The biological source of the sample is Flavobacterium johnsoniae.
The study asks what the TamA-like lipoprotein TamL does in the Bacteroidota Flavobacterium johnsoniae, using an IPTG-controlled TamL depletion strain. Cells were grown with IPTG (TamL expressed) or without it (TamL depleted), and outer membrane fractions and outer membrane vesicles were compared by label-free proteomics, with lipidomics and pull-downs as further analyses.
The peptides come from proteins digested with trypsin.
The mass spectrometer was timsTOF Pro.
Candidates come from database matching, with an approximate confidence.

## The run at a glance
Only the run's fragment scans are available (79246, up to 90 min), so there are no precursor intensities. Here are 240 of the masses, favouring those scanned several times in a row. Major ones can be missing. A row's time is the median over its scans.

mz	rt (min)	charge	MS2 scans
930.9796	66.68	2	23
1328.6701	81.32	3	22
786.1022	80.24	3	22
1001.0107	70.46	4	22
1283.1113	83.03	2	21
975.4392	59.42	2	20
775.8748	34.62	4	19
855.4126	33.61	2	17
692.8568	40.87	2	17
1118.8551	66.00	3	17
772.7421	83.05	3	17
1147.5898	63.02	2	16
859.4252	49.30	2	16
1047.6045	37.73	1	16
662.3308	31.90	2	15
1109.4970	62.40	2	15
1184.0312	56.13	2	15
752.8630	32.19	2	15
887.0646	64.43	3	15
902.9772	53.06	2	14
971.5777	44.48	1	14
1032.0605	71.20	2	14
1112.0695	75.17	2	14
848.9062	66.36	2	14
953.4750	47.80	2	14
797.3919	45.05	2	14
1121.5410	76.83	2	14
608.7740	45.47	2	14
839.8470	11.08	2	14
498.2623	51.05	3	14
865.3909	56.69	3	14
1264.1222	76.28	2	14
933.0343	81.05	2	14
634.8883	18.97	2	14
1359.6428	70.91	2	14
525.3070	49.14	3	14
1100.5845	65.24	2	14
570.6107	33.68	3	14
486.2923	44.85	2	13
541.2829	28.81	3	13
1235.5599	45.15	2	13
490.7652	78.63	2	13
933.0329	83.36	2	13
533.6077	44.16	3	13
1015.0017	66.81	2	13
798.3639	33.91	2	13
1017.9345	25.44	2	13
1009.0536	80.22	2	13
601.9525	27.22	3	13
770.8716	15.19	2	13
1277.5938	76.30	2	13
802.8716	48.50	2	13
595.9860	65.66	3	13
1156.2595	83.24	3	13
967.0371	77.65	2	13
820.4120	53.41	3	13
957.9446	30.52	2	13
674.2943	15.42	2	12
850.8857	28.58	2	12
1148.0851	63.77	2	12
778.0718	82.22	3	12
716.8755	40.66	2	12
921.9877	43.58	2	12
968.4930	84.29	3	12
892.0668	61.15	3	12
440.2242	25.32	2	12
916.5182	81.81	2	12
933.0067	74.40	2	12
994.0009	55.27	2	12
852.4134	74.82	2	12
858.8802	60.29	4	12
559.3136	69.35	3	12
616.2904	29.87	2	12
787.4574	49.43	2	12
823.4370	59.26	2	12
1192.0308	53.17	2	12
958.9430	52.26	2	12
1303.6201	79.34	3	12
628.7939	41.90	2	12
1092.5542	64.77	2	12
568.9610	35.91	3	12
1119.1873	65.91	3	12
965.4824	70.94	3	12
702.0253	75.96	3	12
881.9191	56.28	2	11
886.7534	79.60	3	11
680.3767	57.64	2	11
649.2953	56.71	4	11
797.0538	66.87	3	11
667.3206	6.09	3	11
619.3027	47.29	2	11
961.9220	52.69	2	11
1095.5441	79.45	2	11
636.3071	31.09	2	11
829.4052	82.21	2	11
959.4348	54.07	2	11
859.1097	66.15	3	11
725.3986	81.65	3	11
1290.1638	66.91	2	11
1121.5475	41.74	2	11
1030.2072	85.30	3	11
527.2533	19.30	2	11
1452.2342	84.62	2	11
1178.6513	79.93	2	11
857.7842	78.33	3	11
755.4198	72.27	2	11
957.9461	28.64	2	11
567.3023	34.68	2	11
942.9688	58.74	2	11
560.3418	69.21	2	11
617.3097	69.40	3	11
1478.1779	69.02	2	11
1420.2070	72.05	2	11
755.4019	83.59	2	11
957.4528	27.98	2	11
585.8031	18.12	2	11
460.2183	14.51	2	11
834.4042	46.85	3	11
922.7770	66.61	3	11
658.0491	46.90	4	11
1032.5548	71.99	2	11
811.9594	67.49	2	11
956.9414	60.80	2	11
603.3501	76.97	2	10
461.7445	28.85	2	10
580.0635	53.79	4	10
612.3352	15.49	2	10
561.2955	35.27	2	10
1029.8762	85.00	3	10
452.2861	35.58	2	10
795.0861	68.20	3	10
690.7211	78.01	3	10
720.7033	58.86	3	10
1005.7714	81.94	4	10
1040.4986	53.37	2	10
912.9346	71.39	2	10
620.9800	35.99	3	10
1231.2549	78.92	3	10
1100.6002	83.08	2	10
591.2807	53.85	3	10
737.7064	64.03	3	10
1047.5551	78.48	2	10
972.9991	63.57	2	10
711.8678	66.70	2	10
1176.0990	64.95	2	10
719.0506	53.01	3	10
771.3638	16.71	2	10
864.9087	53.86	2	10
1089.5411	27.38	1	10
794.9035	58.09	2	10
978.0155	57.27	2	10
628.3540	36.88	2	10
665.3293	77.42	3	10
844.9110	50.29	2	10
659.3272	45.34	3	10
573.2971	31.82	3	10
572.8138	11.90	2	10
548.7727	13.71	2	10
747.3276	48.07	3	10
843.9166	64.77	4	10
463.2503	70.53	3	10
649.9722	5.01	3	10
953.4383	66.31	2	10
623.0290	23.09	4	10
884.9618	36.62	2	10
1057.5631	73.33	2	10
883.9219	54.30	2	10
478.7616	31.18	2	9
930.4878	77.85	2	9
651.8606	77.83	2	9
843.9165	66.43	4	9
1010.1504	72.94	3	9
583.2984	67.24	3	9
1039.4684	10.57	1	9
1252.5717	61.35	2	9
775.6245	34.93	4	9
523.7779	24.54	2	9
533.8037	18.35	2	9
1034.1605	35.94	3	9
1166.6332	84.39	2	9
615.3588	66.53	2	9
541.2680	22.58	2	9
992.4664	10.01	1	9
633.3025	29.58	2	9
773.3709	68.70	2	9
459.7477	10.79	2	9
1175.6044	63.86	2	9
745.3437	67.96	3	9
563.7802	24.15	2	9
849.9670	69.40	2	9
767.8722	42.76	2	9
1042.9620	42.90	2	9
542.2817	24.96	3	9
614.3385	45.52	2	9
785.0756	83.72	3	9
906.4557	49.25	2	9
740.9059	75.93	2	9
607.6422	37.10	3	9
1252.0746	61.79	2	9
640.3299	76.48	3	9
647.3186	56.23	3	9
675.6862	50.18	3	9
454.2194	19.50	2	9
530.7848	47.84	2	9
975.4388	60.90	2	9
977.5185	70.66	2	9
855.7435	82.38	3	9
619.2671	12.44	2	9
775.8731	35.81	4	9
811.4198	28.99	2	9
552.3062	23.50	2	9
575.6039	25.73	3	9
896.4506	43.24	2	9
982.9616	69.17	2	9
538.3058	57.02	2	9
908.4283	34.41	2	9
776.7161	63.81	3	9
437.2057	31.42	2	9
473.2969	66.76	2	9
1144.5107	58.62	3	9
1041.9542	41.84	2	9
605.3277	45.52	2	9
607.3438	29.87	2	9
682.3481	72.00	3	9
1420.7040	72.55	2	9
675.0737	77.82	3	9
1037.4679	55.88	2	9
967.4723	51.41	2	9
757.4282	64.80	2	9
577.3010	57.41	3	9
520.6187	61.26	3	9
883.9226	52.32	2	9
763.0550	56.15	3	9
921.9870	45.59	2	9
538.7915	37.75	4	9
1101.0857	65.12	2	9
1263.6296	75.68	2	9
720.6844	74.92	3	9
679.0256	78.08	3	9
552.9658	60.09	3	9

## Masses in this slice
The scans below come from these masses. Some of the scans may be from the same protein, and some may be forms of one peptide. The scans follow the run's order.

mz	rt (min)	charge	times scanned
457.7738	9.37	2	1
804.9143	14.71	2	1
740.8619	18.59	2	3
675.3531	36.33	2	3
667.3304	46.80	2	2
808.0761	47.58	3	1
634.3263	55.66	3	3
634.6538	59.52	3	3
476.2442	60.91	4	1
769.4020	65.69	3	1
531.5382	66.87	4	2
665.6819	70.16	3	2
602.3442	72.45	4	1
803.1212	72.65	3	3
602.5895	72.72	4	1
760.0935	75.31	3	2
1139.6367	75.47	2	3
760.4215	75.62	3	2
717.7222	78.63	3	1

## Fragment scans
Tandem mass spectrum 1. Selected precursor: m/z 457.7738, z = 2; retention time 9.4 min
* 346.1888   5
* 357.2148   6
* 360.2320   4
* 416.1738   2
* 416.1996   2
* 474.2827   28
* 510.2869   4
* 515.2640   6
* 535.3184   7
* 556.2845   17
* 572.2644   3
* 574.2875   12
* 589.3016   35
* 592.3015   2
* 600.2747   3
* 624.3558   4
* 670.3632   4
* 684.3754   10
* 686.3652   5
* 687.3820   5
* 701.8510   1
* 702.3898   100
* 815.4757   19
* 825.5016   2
Ions assigned: y3 (360.2320), y4 (474.2827), y5 (589.3016), y6 (702.3898), y7 (815.4757), y6-H2O (684.3754)
Peptide call: VILDNGRK - 0.99

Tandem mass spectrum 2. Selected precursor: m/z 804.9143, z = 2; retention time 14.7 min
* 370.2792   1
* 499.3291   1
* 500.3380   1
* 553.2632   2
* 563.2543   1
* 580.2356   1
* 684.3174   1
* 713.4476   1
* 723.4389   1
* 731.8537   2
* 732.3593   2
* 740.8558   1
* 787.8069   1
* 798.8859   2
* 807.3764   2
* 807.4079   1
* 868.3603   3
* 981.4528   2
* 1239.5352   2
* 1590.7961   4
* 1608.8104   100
Ions assigned: y4 (553.2632), y7 (868.3603), y8 (981.4528), y10 (1239.5352), y11^2 (684.3174), y12^2 (740.8558), b3 (370.2792), b4 (499.3291), b12^2 (731.8537), y12-NH3^2 (732.3593), b6-H2O (723.4389), precursor (1608.8104)
Peptide call: KIKEELGEENYEK - 0.45 or KIKEEIGEENYEK - 0.45

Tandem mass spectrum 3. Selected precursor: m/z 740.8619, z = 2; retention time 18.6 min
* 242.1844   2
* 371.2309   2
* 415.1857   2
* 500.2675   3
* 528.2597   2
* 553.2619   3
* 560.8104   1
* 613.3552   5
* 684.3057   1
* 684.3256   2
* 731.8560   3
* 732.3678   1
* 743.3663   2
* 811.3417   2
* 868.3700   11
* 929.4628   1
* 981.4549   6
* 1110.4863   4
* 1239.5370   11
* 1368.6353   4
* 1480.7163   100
Ions assigned: y4 (553.2619), y6 (811.3417), y7 (868.3700), y8 (981.4549), y9 (1110.4863), y10 (1239.5370), y11^2 (684.3256), b2 (242.1844), b3 (371.2309), b4 (500.2675), b5 (613.3552), precursor-H2O^2 (731.8560), precursor (1480.7163)
Peptide call: IKEELGEENYEK - 0.50 or IKEEIGEENYEK - 0.50

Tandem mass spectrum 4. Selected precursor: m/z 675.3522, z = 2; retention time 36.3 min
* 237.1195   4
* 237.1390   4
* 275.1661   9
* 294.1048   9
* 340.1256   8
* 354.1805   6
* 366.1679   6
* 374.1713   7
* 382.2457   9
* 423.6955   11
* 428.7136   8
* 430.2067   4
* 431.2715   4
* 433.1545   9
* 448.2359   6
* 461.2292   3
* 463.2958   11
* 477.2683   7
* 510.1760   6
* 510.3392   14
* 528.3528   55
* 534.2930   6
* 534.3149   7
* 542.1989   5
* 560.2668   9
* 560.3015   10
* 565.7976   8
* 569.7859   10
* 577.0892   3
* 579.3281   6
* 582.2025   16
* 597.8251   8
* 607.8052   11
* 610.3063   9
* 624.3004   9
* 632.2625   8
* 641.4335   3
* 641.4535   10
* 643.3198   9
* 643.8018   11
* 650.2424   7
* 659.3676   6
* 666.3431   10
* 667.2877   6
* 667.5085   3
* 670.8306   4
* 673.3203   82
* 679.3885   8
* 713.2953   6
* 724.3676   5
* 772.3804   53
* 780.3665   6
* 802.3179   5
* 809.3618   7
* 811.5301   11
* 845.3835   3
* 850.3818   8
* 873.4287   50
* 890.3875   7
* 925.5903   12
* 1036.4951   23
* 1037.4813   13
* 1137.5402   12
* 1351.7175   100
Ions assigned: y4 (461.2292), y6 (673.3203), y7 (772.3804), y8 (873.4287), y9 (1036.4951), y10 (1137.5402), b4 (477.2683), y10-H2O^2 (560.2668), b5-H2O (560.3015), b6-H2O (659.3676), precursor-H2O^2 (666.3431), TYT internal (366.1679)
Peptide call: LVTYTVPDNAEK - 0.99

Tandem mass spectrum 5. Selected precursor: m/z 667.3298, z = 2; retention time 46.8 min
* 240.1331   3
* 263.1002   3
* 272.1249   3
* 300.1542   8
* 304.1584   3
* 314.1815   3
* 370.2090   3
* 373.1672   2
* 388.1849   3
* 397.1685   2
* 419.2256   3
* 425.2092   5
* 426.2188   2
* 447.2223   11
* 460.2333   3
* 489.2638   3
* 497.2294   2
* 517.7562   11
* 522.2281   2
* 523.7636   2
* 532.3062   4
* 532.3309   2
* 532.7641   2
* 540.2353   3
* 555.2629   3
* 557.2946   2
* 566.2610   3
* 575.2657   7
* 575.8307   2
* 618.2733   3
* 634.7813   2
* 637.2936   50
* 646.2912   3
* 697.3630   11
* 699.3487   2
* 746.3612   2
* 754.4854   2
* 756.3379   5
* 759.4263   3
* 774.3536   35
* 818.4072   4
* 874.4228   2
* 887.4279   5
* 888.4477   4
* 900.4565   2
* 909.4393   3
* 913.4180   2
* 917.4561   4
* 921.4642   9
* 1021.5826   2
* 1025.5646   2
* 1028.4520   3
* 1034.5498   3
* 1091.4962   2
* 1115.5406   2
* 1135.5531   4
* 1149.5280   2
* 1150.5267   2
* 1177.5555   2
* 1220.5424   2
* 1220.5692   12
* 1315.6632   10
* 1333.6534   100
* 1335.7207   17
Ions assigned: y3 (425.2092), y4 (540.2353), y5 (637.2936), y6 (774.3536), y7 (887.4279), y8^2 (517.7562), y9 (1149.5280), y9^2 (575.2657), y10 (1220.5692), b3 (300.1542), b4 (447.2223), b6 (697.3630), b8 (909.4393), y4-H2O (522.2281), y6-H2O (756.3379), y9-H2O^2 (566.2610), a4 (419.2256), precursor (1333.6534), DF internal (263.1002), y9 iso1 (1150.5267)
Peptide call: IADFIHPDYSR - 0.99

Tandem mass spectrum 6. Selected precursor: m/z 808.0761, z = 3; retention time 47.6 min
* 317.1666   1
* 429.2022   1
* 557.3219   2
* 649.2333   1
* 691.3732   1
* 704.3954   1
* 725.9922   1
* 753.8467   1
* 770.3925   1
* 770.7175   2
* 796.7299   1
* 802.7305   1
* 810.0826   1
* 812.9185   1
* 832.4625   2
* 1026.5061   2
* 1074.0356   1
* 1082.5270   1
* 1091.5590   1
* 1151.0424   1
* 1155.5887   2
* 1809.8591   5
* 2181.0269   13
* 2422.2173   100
Ions assigned: y5 (557.3219), y6 (704.3954), y7 (832.4625), y15 (1809.8591), y17^2 (1026.5061), y18 (2181.0269), b18^2 (1074.0356), precursor (2422.2173)
Peptide call: IKEELGEENYEKQQFPLAEK - 0.45 or IKEEIGEENYEKQQFPLAEK - 0.45

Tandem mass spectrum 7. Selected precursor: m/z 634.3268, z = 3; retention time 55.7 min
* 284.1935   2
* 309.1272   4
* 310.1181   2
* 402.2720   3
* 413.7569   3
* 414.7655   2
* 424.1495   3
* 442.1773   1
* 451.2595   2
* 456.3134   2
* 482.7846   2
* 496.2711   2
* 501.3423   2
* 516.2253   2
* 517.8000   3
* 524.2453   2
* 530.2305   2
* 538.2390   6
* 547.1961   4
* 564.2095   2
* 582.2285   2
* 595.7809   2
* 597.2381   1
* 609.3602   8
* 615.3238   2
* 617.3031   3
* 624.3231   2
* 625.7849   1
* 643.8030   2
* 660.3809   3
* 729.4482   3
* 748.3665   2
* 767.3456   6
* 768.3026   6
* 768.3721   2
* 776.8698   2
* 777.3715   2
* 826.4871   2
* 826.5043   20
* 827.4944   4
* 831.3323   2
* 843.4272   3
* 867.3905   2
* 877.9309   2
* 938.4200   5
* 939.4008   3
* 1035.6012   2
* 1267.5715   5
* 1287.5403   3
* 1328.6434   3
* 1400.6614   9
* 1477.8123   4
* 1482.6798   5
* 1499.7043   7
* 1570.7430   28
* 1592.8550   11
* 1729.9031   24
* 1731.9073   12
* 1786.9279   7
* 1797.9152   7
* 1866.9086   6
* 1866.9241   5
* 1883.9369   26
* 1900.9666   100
Ions assigned: y4 (402.2720), y5 (501.3423), y7 (729.4482), y8 (826.5043), y8^2 (413.7569), y10^2 (517.8000), y12^2 (660.3809), y14 (1477.8123), y15 (1592.8550), y16 (1729.9031), y17 (1786.9279), b3 (309.1272), b4 (424.1495), b6 (582.2285), b7 (768.3026), b8 (867.3905), b9 (938.4200), b10^2 (538.2390), b12 (1287.5403), b13 (1400.6614), b14 (1499.7043), b15 (1570.7430), b17^2 (877.9309), b6-H2O (564.2095), b14-NH3 (1482.6798), b15-H2O^2 (776.8698), b15-NH3^2 (777.3715), precursor (1900.9666), PDLVAI internal (609.3602)
Peptide call: NGHDGTWVAHPDLVAIAK - 0.99

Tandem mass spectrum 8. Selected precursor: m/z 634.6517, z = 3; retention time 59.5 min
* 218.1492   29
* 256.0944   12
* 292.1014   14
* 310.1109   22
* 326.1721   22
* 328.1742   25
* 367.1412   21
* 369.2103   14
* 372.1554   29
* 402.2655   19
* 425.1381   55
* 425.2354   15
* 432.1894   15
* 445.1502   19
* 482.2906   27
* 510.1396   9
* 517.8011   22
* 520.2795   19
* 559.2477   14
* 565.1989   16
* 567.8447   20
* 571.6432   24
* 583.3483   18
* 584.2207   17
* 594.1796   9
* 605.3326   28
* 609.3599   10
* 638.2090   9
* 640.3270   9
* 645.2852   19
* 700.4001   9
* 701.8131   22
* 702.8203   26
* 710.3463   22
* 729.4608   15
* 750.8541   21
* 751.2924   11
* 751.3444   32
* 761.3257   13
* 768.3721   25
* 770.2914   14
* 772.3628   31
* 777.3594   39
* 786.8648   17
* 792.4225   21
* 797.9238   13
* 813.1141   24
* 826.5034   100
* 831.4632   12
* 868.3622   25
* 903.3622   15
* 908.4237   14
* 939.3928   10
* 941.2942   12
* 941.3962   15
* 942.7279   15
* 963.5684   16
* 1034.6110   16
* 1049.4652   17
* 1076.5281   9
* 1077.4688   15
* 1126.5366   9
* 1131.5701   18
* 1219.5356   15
Against scan 7, the neutral mass is about 0.97 Da heavier. The peaks in common include scan 7's y4, y7, y8 and y10^2. Shifted by that mass: that scan's b3 to 310.1109, b8 to 868.3622, b9 to 939.3928.
Ions assigned: y2 (218.1492), y4 (402.2655), y7 (729.4608), y8 (826.5034), y9 (963.5684), y9^2 (482.2906), y10 (1034.6110), y10^2 (517.8011), b3 (310.1109), b4 (425.1381), b8 (868.3622), b9 (939.3928), b14^2 (750.8541), b3-H2O (292.1014), b6-H2O (565.1989), b7-H2O (751.2924), b15-H2O^2 (777.3594), PDL internal (326.1721), PDLVAI internal (609.3599)
Peptide call: N[Deamidated]GHDGTWVAHPDLVAIAK - 0.85

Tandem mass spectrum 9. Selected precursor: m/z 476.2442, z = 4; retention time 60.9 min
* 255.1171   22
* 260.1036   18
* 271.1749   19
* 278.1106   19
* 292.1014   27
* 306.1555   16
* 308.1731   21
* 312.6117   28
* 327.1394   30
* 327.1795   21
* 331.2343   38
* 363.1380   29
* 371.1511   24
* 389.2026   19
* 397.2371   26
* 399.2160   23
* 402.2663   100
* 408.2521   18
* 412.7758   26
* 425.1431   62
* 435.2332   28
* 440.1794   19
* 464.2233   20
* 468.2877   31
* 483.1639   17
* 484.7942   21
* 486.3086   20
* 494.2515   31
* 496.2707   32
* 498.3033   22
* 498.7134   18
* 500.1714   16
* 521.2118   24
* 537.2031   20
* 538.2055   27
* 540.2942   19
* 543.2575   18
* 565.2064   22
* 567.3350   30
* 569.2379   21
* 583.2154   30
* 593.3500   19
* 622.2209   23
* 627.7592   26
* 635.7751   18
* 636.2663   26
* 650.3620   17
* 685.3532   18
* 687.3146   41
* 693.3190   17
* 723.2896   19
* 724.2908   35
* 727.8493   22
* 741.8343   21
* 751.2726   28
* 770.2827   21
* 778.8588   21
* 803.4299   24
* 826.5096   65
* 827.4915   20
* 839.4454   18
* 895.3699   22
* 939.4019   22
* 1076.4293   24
Same neutral mass as scan 8, in a different charge state. The peaks in common include that scan's b4, b9, y4 and y8.
Ions assigned: y3 (331.2343), y4 (402.2663), y8 (826.5096), y11^2 (567.3350), b4 (425.1431), b6 (583.2154), b9 (939.4019), b3-H2O (292.1014), b6-H2O (565.2064), b7-H2O (751.2726), b12-H2O^2 (635.7751), b12-NH3^2 (636.2663), b14-H2O^2 (741.8343), AHP internal (306.1555), VAH internal (308.1731), WVAH internal (494.2515)
Peptide call: N[Deamidated]GHDGTWVAHPDLVAIAK - 0.80

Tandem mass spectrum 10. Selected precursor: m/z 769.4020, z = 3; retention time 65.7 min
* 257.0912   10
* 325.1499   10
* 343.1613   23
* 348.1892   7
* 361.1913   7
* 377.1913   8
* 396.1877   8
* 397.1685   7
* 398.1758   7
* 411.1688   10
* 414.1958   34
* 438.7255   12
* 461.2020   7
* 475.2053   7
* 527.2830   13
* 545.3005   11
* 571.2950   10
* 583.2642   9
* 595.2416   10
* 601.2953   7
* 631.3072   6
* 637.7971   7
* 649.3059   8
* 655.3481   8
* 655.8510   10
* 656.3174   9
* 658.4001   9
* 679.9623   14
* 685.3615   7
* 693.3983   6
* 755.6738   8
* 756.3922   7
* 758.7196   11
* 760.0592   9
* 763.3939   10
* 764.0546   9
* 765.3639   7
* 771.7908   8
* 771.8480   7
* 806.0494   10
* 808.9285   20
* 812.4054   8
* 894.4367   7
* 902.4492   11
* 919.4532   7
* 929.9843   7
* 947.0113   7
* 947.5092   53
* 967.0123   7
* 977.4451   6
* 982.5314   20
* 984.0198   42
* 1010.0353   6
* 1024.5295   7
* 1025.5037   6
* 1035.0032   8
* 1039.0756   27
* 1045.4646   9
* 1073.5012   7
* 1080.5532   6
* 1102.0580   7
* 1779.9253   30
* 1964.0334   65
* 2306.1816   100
Ions assigned: y5 (545.3005), y6 (658.4001), y9 (1024.5295), y12^2 (655.3481), y15^2 (808.9285), y16 (1779.9253), y17^2 (947.0113), y18 (1964.0334), y18^2 (982.5314), y19^2 (1039.0756), b3 (343.1613), b4 (414.1958), b5 (527.2830), b14^2 (756.3922), b20^2 (1080.5532), b3-H2O (325.1499), b4-H2O (396.1877), b4-NH3 (397.1685), precursor-H2O^3 (763.3939), y12^2 iso1 (655.8510)
Peptide call: NDIAIYAVHTALDNHLQGVNK - 0.99

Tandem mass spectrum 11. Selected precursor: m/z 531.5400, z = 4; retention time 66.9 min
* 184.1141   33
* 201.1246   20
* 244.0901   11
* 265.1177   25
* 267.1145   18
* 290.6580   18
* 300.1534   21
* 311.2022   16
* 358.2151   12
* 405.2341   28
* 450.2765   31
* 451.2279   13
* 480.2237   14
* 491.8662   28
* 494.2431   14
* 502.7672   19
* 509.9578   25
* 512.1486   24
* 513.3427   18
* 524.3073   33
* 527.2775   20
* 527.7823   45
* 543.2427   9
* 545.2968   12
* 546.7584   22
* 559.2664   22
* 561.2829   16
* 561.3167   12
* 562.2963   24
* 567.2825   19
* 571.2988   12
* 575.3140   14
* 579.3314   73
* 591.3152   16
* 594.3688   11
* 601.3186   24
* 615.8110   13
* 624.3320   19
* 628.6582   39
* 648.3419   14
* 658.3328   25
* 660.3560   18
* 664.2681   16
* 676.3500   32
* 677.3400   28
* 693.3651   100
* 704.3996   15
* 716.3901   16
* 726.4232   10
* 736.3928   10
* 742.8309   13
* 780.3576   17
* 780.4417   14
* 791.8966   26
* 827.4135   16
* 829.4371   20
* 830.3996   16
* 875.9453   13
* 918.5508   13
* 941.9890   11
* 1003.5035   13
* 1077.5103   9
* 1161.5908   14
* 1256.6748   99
Ions assigned: y3 (450.2765), y4 (579.3314), y5 (693.3651), y10 (1256.6748), y12^2 (791.8966), y13^2 (827.4135), b6 (704.3996), b8^2 (502.7672), b9^2 (567.2825), y4-H2O (561.3167), y4-NH3 (562.2963), y5-NH3 (676.3500), b5-NH3 (524.3073), b8-NH3^2 (494.2431), precursor-NH3^4 (527.2775), DLA internal (300.1534), HELA internal (451.2279)
Peptide call: KLDLAYYHELALNEFRK - 0.99

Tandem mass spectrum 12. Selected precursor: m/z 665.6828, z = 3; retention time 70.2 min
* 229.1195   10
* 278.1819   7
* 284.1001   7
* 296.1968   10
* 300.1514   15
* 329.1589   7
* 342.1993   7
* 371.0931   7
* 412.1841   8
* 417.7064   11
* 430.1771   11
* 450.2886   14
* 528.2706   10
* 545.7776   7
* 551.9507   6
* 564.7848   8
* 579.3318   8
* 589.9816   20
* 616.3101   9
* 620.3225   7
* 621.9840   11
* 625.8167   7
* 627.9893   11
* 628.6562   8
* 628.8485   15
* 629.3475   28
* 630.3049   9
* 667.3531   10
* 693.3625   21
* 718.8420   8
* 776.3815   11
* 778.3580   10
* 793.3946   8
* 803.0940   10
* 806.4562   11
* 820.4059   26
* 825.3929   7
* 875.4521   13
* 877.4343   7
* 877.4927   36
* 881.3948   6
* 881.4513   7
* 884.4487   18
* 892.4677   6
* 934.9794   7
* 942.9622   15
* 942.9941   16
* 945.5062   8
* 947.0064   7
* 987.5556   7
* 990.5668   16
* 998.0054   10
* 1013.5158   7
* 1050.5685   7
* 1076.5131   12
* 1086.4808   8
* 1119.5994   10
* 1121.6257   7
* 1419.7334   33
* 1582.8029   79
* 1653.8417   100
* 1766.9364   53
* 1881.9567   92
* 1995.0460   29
Ions assigned: y3 (450.2886), y4 (579.3318), y5 (693.3625), y6 (806.4562), y7 (877.4927), y8 (990.5668), y9 (1119.5994), y10^2 (628.8485), y11 (1419.7334), y12 (1582.8029), y13 (1653.8417), y13^3 (551.9507), y14 (1766.9364), y15 (1881.9567), y15^3 (627.9893), b2 (229.1195), b3 (342.1993), y10-NH3^2 (620.3225), y14-NH3^2 (875.4521), precursor (1995.0460), YHE internal (430.1771)
Peptide call: LDLAYYHELALNEFRK - 0.99

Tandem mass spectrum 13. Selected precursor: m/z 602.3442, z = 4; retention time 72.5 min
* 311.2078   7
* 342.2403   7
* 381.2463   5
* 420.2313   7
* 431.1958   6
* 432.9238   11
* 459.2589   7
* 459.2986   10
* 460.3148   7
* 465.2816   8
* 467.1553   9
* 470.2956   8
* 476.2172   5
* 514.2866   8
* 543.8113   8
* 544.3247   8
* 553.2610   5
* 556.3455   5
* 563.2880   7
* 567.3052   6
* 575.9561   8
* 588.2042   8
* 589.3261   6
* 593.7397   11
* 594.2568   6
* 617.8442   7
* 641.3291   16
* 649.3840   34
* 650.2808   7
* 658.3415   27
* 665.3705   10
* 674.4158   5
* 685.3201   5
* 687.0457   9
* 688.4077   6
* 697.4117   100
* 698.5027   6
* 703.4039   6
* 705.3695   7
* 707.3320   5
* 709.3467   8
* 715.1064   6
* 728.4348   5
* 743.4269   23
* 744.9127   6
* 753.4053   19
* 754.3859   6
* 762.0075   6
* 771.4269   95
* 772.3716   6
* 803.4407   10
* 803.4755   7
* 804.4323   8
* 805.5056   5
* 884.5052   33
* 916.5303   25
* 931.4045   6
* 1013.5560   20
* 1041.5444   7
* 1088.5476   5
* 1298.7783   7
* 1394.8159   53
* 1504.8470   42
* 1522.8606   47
Ions assigned: y4 (459.2986), y7 (803.4407), y8 (916.5303), y10^2 (543.8113), y12^3 (432.9238), y13^2 (697.4117), y13^3 (465.2816), y14 (1522.8606), b6 (658.3415), b7 (771.4269), b8 (884.5052), b9 (1013.5560), y13-H2O^2 (688.4077), y14-H2O (1504.8470), b7-H2O (753.4053), b7-NH3 (754.3859), a7 (743.4269)
Peptide call: KITEADLIEPPIGIITENGVRK - 0.45 or KITEADLIEPPIGLITENGVRK - 0.45

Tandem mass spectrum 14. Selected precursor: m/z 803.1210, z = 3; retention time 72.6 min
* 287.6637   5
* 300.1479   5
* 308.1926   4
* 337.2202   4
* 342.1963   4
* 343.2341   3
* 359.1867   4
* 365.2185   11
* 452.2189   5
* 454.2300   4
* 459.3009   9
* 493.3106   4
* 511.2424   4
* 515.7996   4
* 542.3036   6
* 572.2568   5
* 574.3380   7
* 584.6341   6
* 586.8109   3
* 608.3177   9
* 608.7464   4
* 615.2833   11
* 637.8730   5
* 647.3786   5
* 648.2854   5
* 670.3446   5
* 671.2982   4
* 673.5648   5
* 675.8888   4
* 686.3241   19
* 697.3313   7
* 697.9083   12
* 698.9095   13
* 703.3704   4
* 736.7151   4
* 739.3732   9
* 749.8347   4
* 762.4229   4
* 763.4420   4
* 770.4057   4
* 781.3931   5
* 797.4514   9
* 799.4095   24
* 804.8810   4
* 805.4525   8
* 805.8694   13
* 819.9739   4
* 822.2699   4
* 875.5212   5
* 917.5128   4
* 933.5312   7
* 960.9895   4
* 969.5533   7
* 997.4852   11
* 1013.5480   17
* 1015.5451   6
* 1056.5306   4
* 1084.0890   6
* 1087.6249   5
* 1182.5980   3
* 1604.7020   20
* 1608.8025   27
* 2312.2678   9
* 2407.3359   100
Ions assigned: y4 (459.3009), y5 (574.3380), y5^2 (287.6637), y6 (703.3704), y8 (917.5128), y9^2 (515.7996), y10 (1087.6249), y13^2 (697.9083), y14^2 (762.4229), y16^2 (875.5212), b3 (343.2341), b9 (1013.5480), precursor-NH3^3 (797.4514), precursor (2407.3359)
Peptide call: KITEADLIEPPIGIITEN[Deamidated]GVRK - 0.70 or KITEADLIEPPIGLITEN[Deamidated]GVRK - 0.20

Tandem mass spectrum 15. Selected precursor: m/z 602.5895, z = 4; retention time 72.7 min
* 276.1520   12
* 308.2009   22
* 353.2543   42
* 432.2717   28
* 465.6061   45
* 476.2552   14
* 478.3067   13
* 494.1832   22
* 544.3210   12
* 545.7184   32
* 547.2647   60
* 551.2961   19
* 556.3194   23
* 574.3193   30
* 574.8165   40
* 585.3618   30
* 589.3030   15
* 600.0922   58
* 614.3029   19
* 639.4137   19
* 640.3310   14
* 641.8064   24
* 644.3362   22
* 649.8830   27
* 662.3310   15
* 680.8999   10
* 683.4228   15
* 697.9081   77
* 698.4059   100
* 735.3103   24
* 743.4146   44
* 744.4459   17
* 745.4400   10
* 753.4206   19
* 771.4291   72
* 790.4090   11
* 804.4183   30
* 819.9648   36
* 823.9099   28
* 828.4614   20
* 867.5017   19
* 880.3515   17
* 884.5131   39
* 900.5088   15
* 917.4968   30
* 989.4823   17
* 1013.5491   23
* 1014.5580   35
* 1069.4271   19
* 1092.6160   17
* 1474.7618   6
Ions assigned: y5 (574.3193), y7 (804.4183), y8 (917.4968), y13^2 (697.9081), y13^3 (465.6061), b7 (771.4291), b8 (884.5131), b9 (1013.5491), b6-H2O (640.3310), b7-H2O (753.4206), y13^2 iso1 (698.4059)
Peptide call: KITEADLIEPPIGIITEN[Deamidated]GVRK - 0.50 or KITEADLIEPPIGLITEN[Deamidated]GVRK - 0.15

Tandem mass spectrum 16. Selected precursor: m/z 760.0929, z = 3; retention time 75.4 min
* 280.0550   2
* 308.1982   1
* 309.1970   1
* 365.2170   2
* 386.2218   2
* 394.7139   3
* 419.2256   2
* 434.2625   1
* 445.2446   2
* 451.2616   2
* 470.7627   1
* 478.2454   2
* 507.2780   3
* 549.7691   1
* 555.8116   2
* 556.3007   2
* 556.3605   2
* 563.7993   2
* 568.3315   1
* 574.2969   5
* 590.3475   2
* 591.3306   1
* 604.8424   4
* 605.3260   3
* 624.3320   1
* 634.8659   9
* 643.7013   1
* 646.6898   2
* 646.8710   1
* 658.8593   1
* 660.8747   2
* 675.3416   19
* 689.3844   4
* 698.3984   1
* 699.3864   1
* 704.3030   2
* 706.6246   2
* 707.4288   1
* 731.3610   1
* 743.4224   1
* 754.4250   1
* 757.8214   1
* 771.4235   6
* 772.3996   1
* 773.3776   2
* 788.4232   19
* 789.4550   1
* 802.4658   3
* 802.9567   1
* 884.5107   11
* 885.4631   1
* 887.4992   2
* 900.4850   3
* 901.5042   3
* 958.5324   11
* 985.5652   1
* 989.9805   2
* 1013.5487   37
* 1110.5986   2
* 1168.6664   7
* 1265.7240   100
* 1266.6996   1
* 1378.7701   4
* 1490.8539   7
Ions assigned: y4 (445.2446), y5 (574.2969), y6 (675.3416), y7 (788.4232), y7^2 (394.7139), y8 (901.5042), y8^2 (451.2616), y9 (958.5324), y11 (1168.6664), y12 (1265.7240), y14^2 (754.4250), b7 (771.4235), b7^2 (386.2218), b8 (884.5107), b9 (1013.5487), b9^2 (507.2780), b10 (1110.5986), b10^2 (555.8116), b12^2 (660.8747), b13^2 (689.3844), b14 (1490.8539), b15^2 (802.4658), y9-H2O^2 (470.7627), PPI internal (308.1982), PPIG internal (365.2170)
Peptide call: KITEADLIEPPIGIITENGVR - 0.50 or KITEADLIEPPIGLITENGVR - 0.50

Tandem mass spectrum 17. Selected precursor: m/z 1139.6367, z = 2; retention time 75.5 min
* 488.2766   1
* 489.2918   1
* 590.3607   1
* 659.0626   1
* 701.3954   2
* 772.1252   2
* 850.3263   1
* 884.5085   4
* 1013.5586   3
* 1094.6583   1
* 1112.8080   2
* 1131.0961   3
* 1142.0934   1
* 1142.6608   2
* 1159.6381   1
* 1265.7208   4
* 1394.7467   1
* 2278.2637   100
Ions assigned: y12 (1265.7208), y13 (1394.7467), b8 (884.5085), b9 (1013.5586), precursor (2278.2637)
Peptide call: KITEADLIEPPIGIITENGVR - 0.30 or KITEADLIEPPIGLITENGVR - 0.30

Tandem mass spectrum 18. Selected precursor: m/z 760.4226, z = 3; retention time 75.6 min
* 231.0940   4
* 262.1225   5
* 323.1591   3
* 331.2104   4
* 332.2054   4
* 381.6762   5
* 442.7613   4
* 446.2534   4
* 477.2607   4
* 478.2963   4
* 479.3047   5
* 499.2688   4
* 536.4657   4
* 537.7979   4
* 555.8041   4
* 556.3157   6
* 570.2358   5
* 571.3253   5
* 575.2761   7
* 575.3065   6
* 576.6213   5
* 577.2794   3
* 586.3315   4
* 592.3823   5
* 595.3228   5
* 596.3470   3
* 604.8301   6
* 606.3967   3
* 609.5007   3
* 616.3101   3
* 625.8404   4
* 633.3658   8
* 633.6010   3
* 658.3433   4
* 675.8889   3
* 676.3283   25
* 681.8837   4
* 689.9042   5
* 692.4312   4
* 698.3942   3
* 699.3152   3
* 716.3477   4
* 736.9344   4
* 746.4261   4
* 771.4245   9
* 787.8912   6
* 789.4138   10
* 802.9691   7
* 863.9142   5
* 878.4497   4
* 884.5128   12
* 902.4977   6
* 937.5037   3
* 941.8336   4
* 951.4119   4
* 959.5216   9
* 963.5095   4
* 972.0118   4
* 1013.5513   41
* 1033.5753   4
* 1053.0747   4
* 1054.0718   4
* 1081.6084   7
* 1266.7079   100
Ions assigned: y3 (331.2104), y5 (575.2761), y6 (676.3283), y7 (789.4138), y8 (902.4977), y9 (959.5216), y12 (1266.7079), b6 (658.3433), b7 (771.4245), b8 (884.5128), b8^2 (442.7613), b9 (1013.5513), b10^2 (555.8041), b20^2 (1053.0747), b11-H2O^2 (595.3228)
Peptide call: KITEADLIEPPIGIITEN[Deamidated]GVR - 0.75 or KITEADLIEPPIGLITEN[Deamidated]GVR - 0.20

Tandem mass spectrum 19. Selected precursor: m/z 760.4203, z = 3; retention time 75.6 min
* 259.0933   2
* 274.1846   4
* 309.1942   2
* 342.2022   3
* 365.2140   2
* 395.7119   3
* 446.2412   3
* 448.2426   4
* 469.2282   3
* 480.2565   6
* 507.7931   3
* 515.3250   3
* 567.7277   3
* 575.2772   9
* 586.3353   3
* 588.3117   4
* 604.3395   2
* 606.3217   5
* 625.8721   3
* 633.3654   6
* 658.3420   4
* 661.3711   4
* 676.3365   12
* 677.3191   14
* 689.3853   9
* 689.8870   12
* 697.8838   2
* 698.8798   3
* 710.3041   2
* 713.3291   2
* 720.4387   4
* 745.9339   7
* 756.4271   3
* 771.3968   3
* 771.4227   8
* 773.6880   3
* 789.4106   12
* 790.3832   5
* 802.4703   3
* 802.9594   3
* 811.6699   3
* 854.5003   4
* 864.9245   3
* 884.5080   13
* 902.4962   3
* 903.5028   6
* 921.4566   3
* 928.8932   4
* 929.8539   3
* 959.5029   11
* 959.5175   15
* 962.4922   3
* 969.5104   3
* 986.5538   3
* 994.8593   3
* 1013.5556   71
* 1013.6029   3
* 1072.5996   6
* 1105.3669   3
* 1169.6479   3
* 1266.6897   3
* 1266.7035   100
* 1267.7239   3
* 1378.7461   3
Ions assigned: y2 (274.1846), y4 (446.2412), y5 (575.2772), y6 (676.3365), y7 (789.4106), y8 (902.4962), y9 (959.5175), y9^2 (480.2565), y10 (1072.5996), y11 (1169.6479), y12 (1266.7035), b6 (658.3420), b7 (771.4227), b8 (884.5080), b9 (1013.5556), b11^2 (604.3395), b13^2 (689.3853), b14^2 (745.9339), b15^2 (802.4703), y7-H2O (771.3968), y15-NH3^2 (802.9594), DLI internal (342.2022), b13^2 iso1 (689.8870)
Peptide call: KITEADLIEPPIGIITEN[Deamidated]GVR - 0.75 or KITEADLIEPPIGLITEN[Deamidated]GVR - 0.20

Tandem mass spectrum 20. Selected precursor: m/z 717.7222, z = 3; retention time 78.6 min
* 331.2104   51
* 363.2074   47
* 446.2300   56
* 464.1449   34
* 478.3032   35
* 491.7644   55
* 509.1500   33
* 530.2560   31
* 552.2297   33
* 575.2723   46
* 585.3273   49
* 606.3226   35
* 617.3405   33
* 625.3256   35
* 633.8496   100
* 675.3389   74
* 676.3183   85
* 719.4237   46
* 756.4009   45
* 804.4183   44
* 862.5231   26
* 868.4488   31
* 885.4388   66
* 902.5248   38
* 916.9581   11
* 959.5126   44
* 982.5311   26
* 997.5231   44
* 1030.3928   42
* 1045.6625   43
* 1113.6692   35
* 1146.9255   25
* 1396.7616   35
Ions assigned: y3 (331.2104), y4 (446.2300), y5 (575.2723), y6 (676.3183), y9 (959.5126), y11^2 (585.3273), y12^2 (633.8496), b5 (530.2560), b7 (756.4009), b8 (885.4388), b6-H2O (625.3256)
Peptide call: ITEADLIEPPIGIITEN[Deamidated]GVR - 0.70 or ITEADLIEPPIGLITEN[Deamidated]GVR - 0.20

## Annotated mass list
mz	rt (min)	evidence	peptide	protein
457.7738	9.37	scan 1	VILDNGRK	Malate synthase (A5FJ45)
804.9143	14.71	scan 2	KIKEELGEENYEK (I or L uncertain)	Malate synthase (A5FJ45)
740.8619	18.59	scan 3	IKEELGEENYEK (I or L uncertain)	Malate synthase (A5FJ45)
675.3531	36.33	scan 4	LVTYTVPDNAEK	GTP cyclohydrolase 1 type 2 homolog (A5FNE9)
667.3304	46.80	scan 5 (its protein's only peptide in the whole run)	IADFIHPDYSR	Diacylglycerol kinase (ATP) (A0A1M7CG43) (rests on one peptide)
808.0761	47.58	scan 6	IKEELGEENYEKQQFPLAEK (I or L uncertain)	Malate synthase (A5FJ45)
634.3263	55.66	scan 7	NGHDGTWVAHPDLVAIAK	Malate synthase (A5FJ45)
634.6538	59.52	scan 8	N[Deamidated]GHDGTWVAHPDLVAIAK	Malate synthase (A5FJ45)
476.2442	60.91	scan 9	N[Deamidated]GHDGTWVAHPDLVAIAK (uncertain)	Malate synthase (A5FJ45), if the peptide is right
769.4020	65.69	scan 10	NDIAIYAVHTALDNHLQGVNK	GTP cyclohydrolase 1 type 2 homolog (A5FNE9)
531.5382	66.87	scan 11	KLDLAYYHELALNEFRK	Malate synthase (A5FJ45)
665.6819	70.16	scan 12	LDLAYYHELALNEFRK	Malate synthase (A5FJ45)
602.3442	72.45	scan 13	KITEADLIEPPIGIITENGVRK (I or L uncertain)	Malate synthase (A5FJ45)
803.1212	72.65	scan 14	KITEADLIEPPIGIITEN[Deamidated]GVRK (I or L uncertain)	Malate synthase (A5FJ45)
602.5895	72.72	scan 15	KITEADLIEPPIGIITEN[Deamidated]GVRK (uncertain)	Malate synthase (A5FJ45), if the peptide is right
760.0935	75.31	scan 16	KITEADLIEPPIGIITENGVR (I or L uncertain)	Malate synthase (A5FJ45)
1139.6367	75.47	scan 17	KITEADLIEPPIGIITENGVR (only a guess)	Malate synthase (A5FJ45), if the peptide is right
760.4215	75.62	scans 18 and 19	KITEADLIEPPIGIITEN[Deamidated]GVR (I or L uncertain)	Malate synthase (A5FJ45)
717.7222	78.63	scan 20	ITEADLIEPPIGIITEN[Deamidated]GVR (I or L uncertain)	Malate synthase (A5FJ45)

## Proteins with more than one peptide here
- Scans 1, 2, 3, 6, 7, 8, 11, 12, 13, 14, 16, 18, 19 and 20: 10 peptides of Malate synthase (Fjoh_1738, A5FJ45). These scans cover residues 369-386, 407-428 and 474-517 of its 540 residues. Scans 9, 15 and 17 may belong here too.
- Scans 4 and 10: 2 peptides of GTP cyclohydrolase 1 type 2 homolog (Fjoh_0233, A5FNE9). These scans cover residues 91-111 and 135-146 of its 364 residues.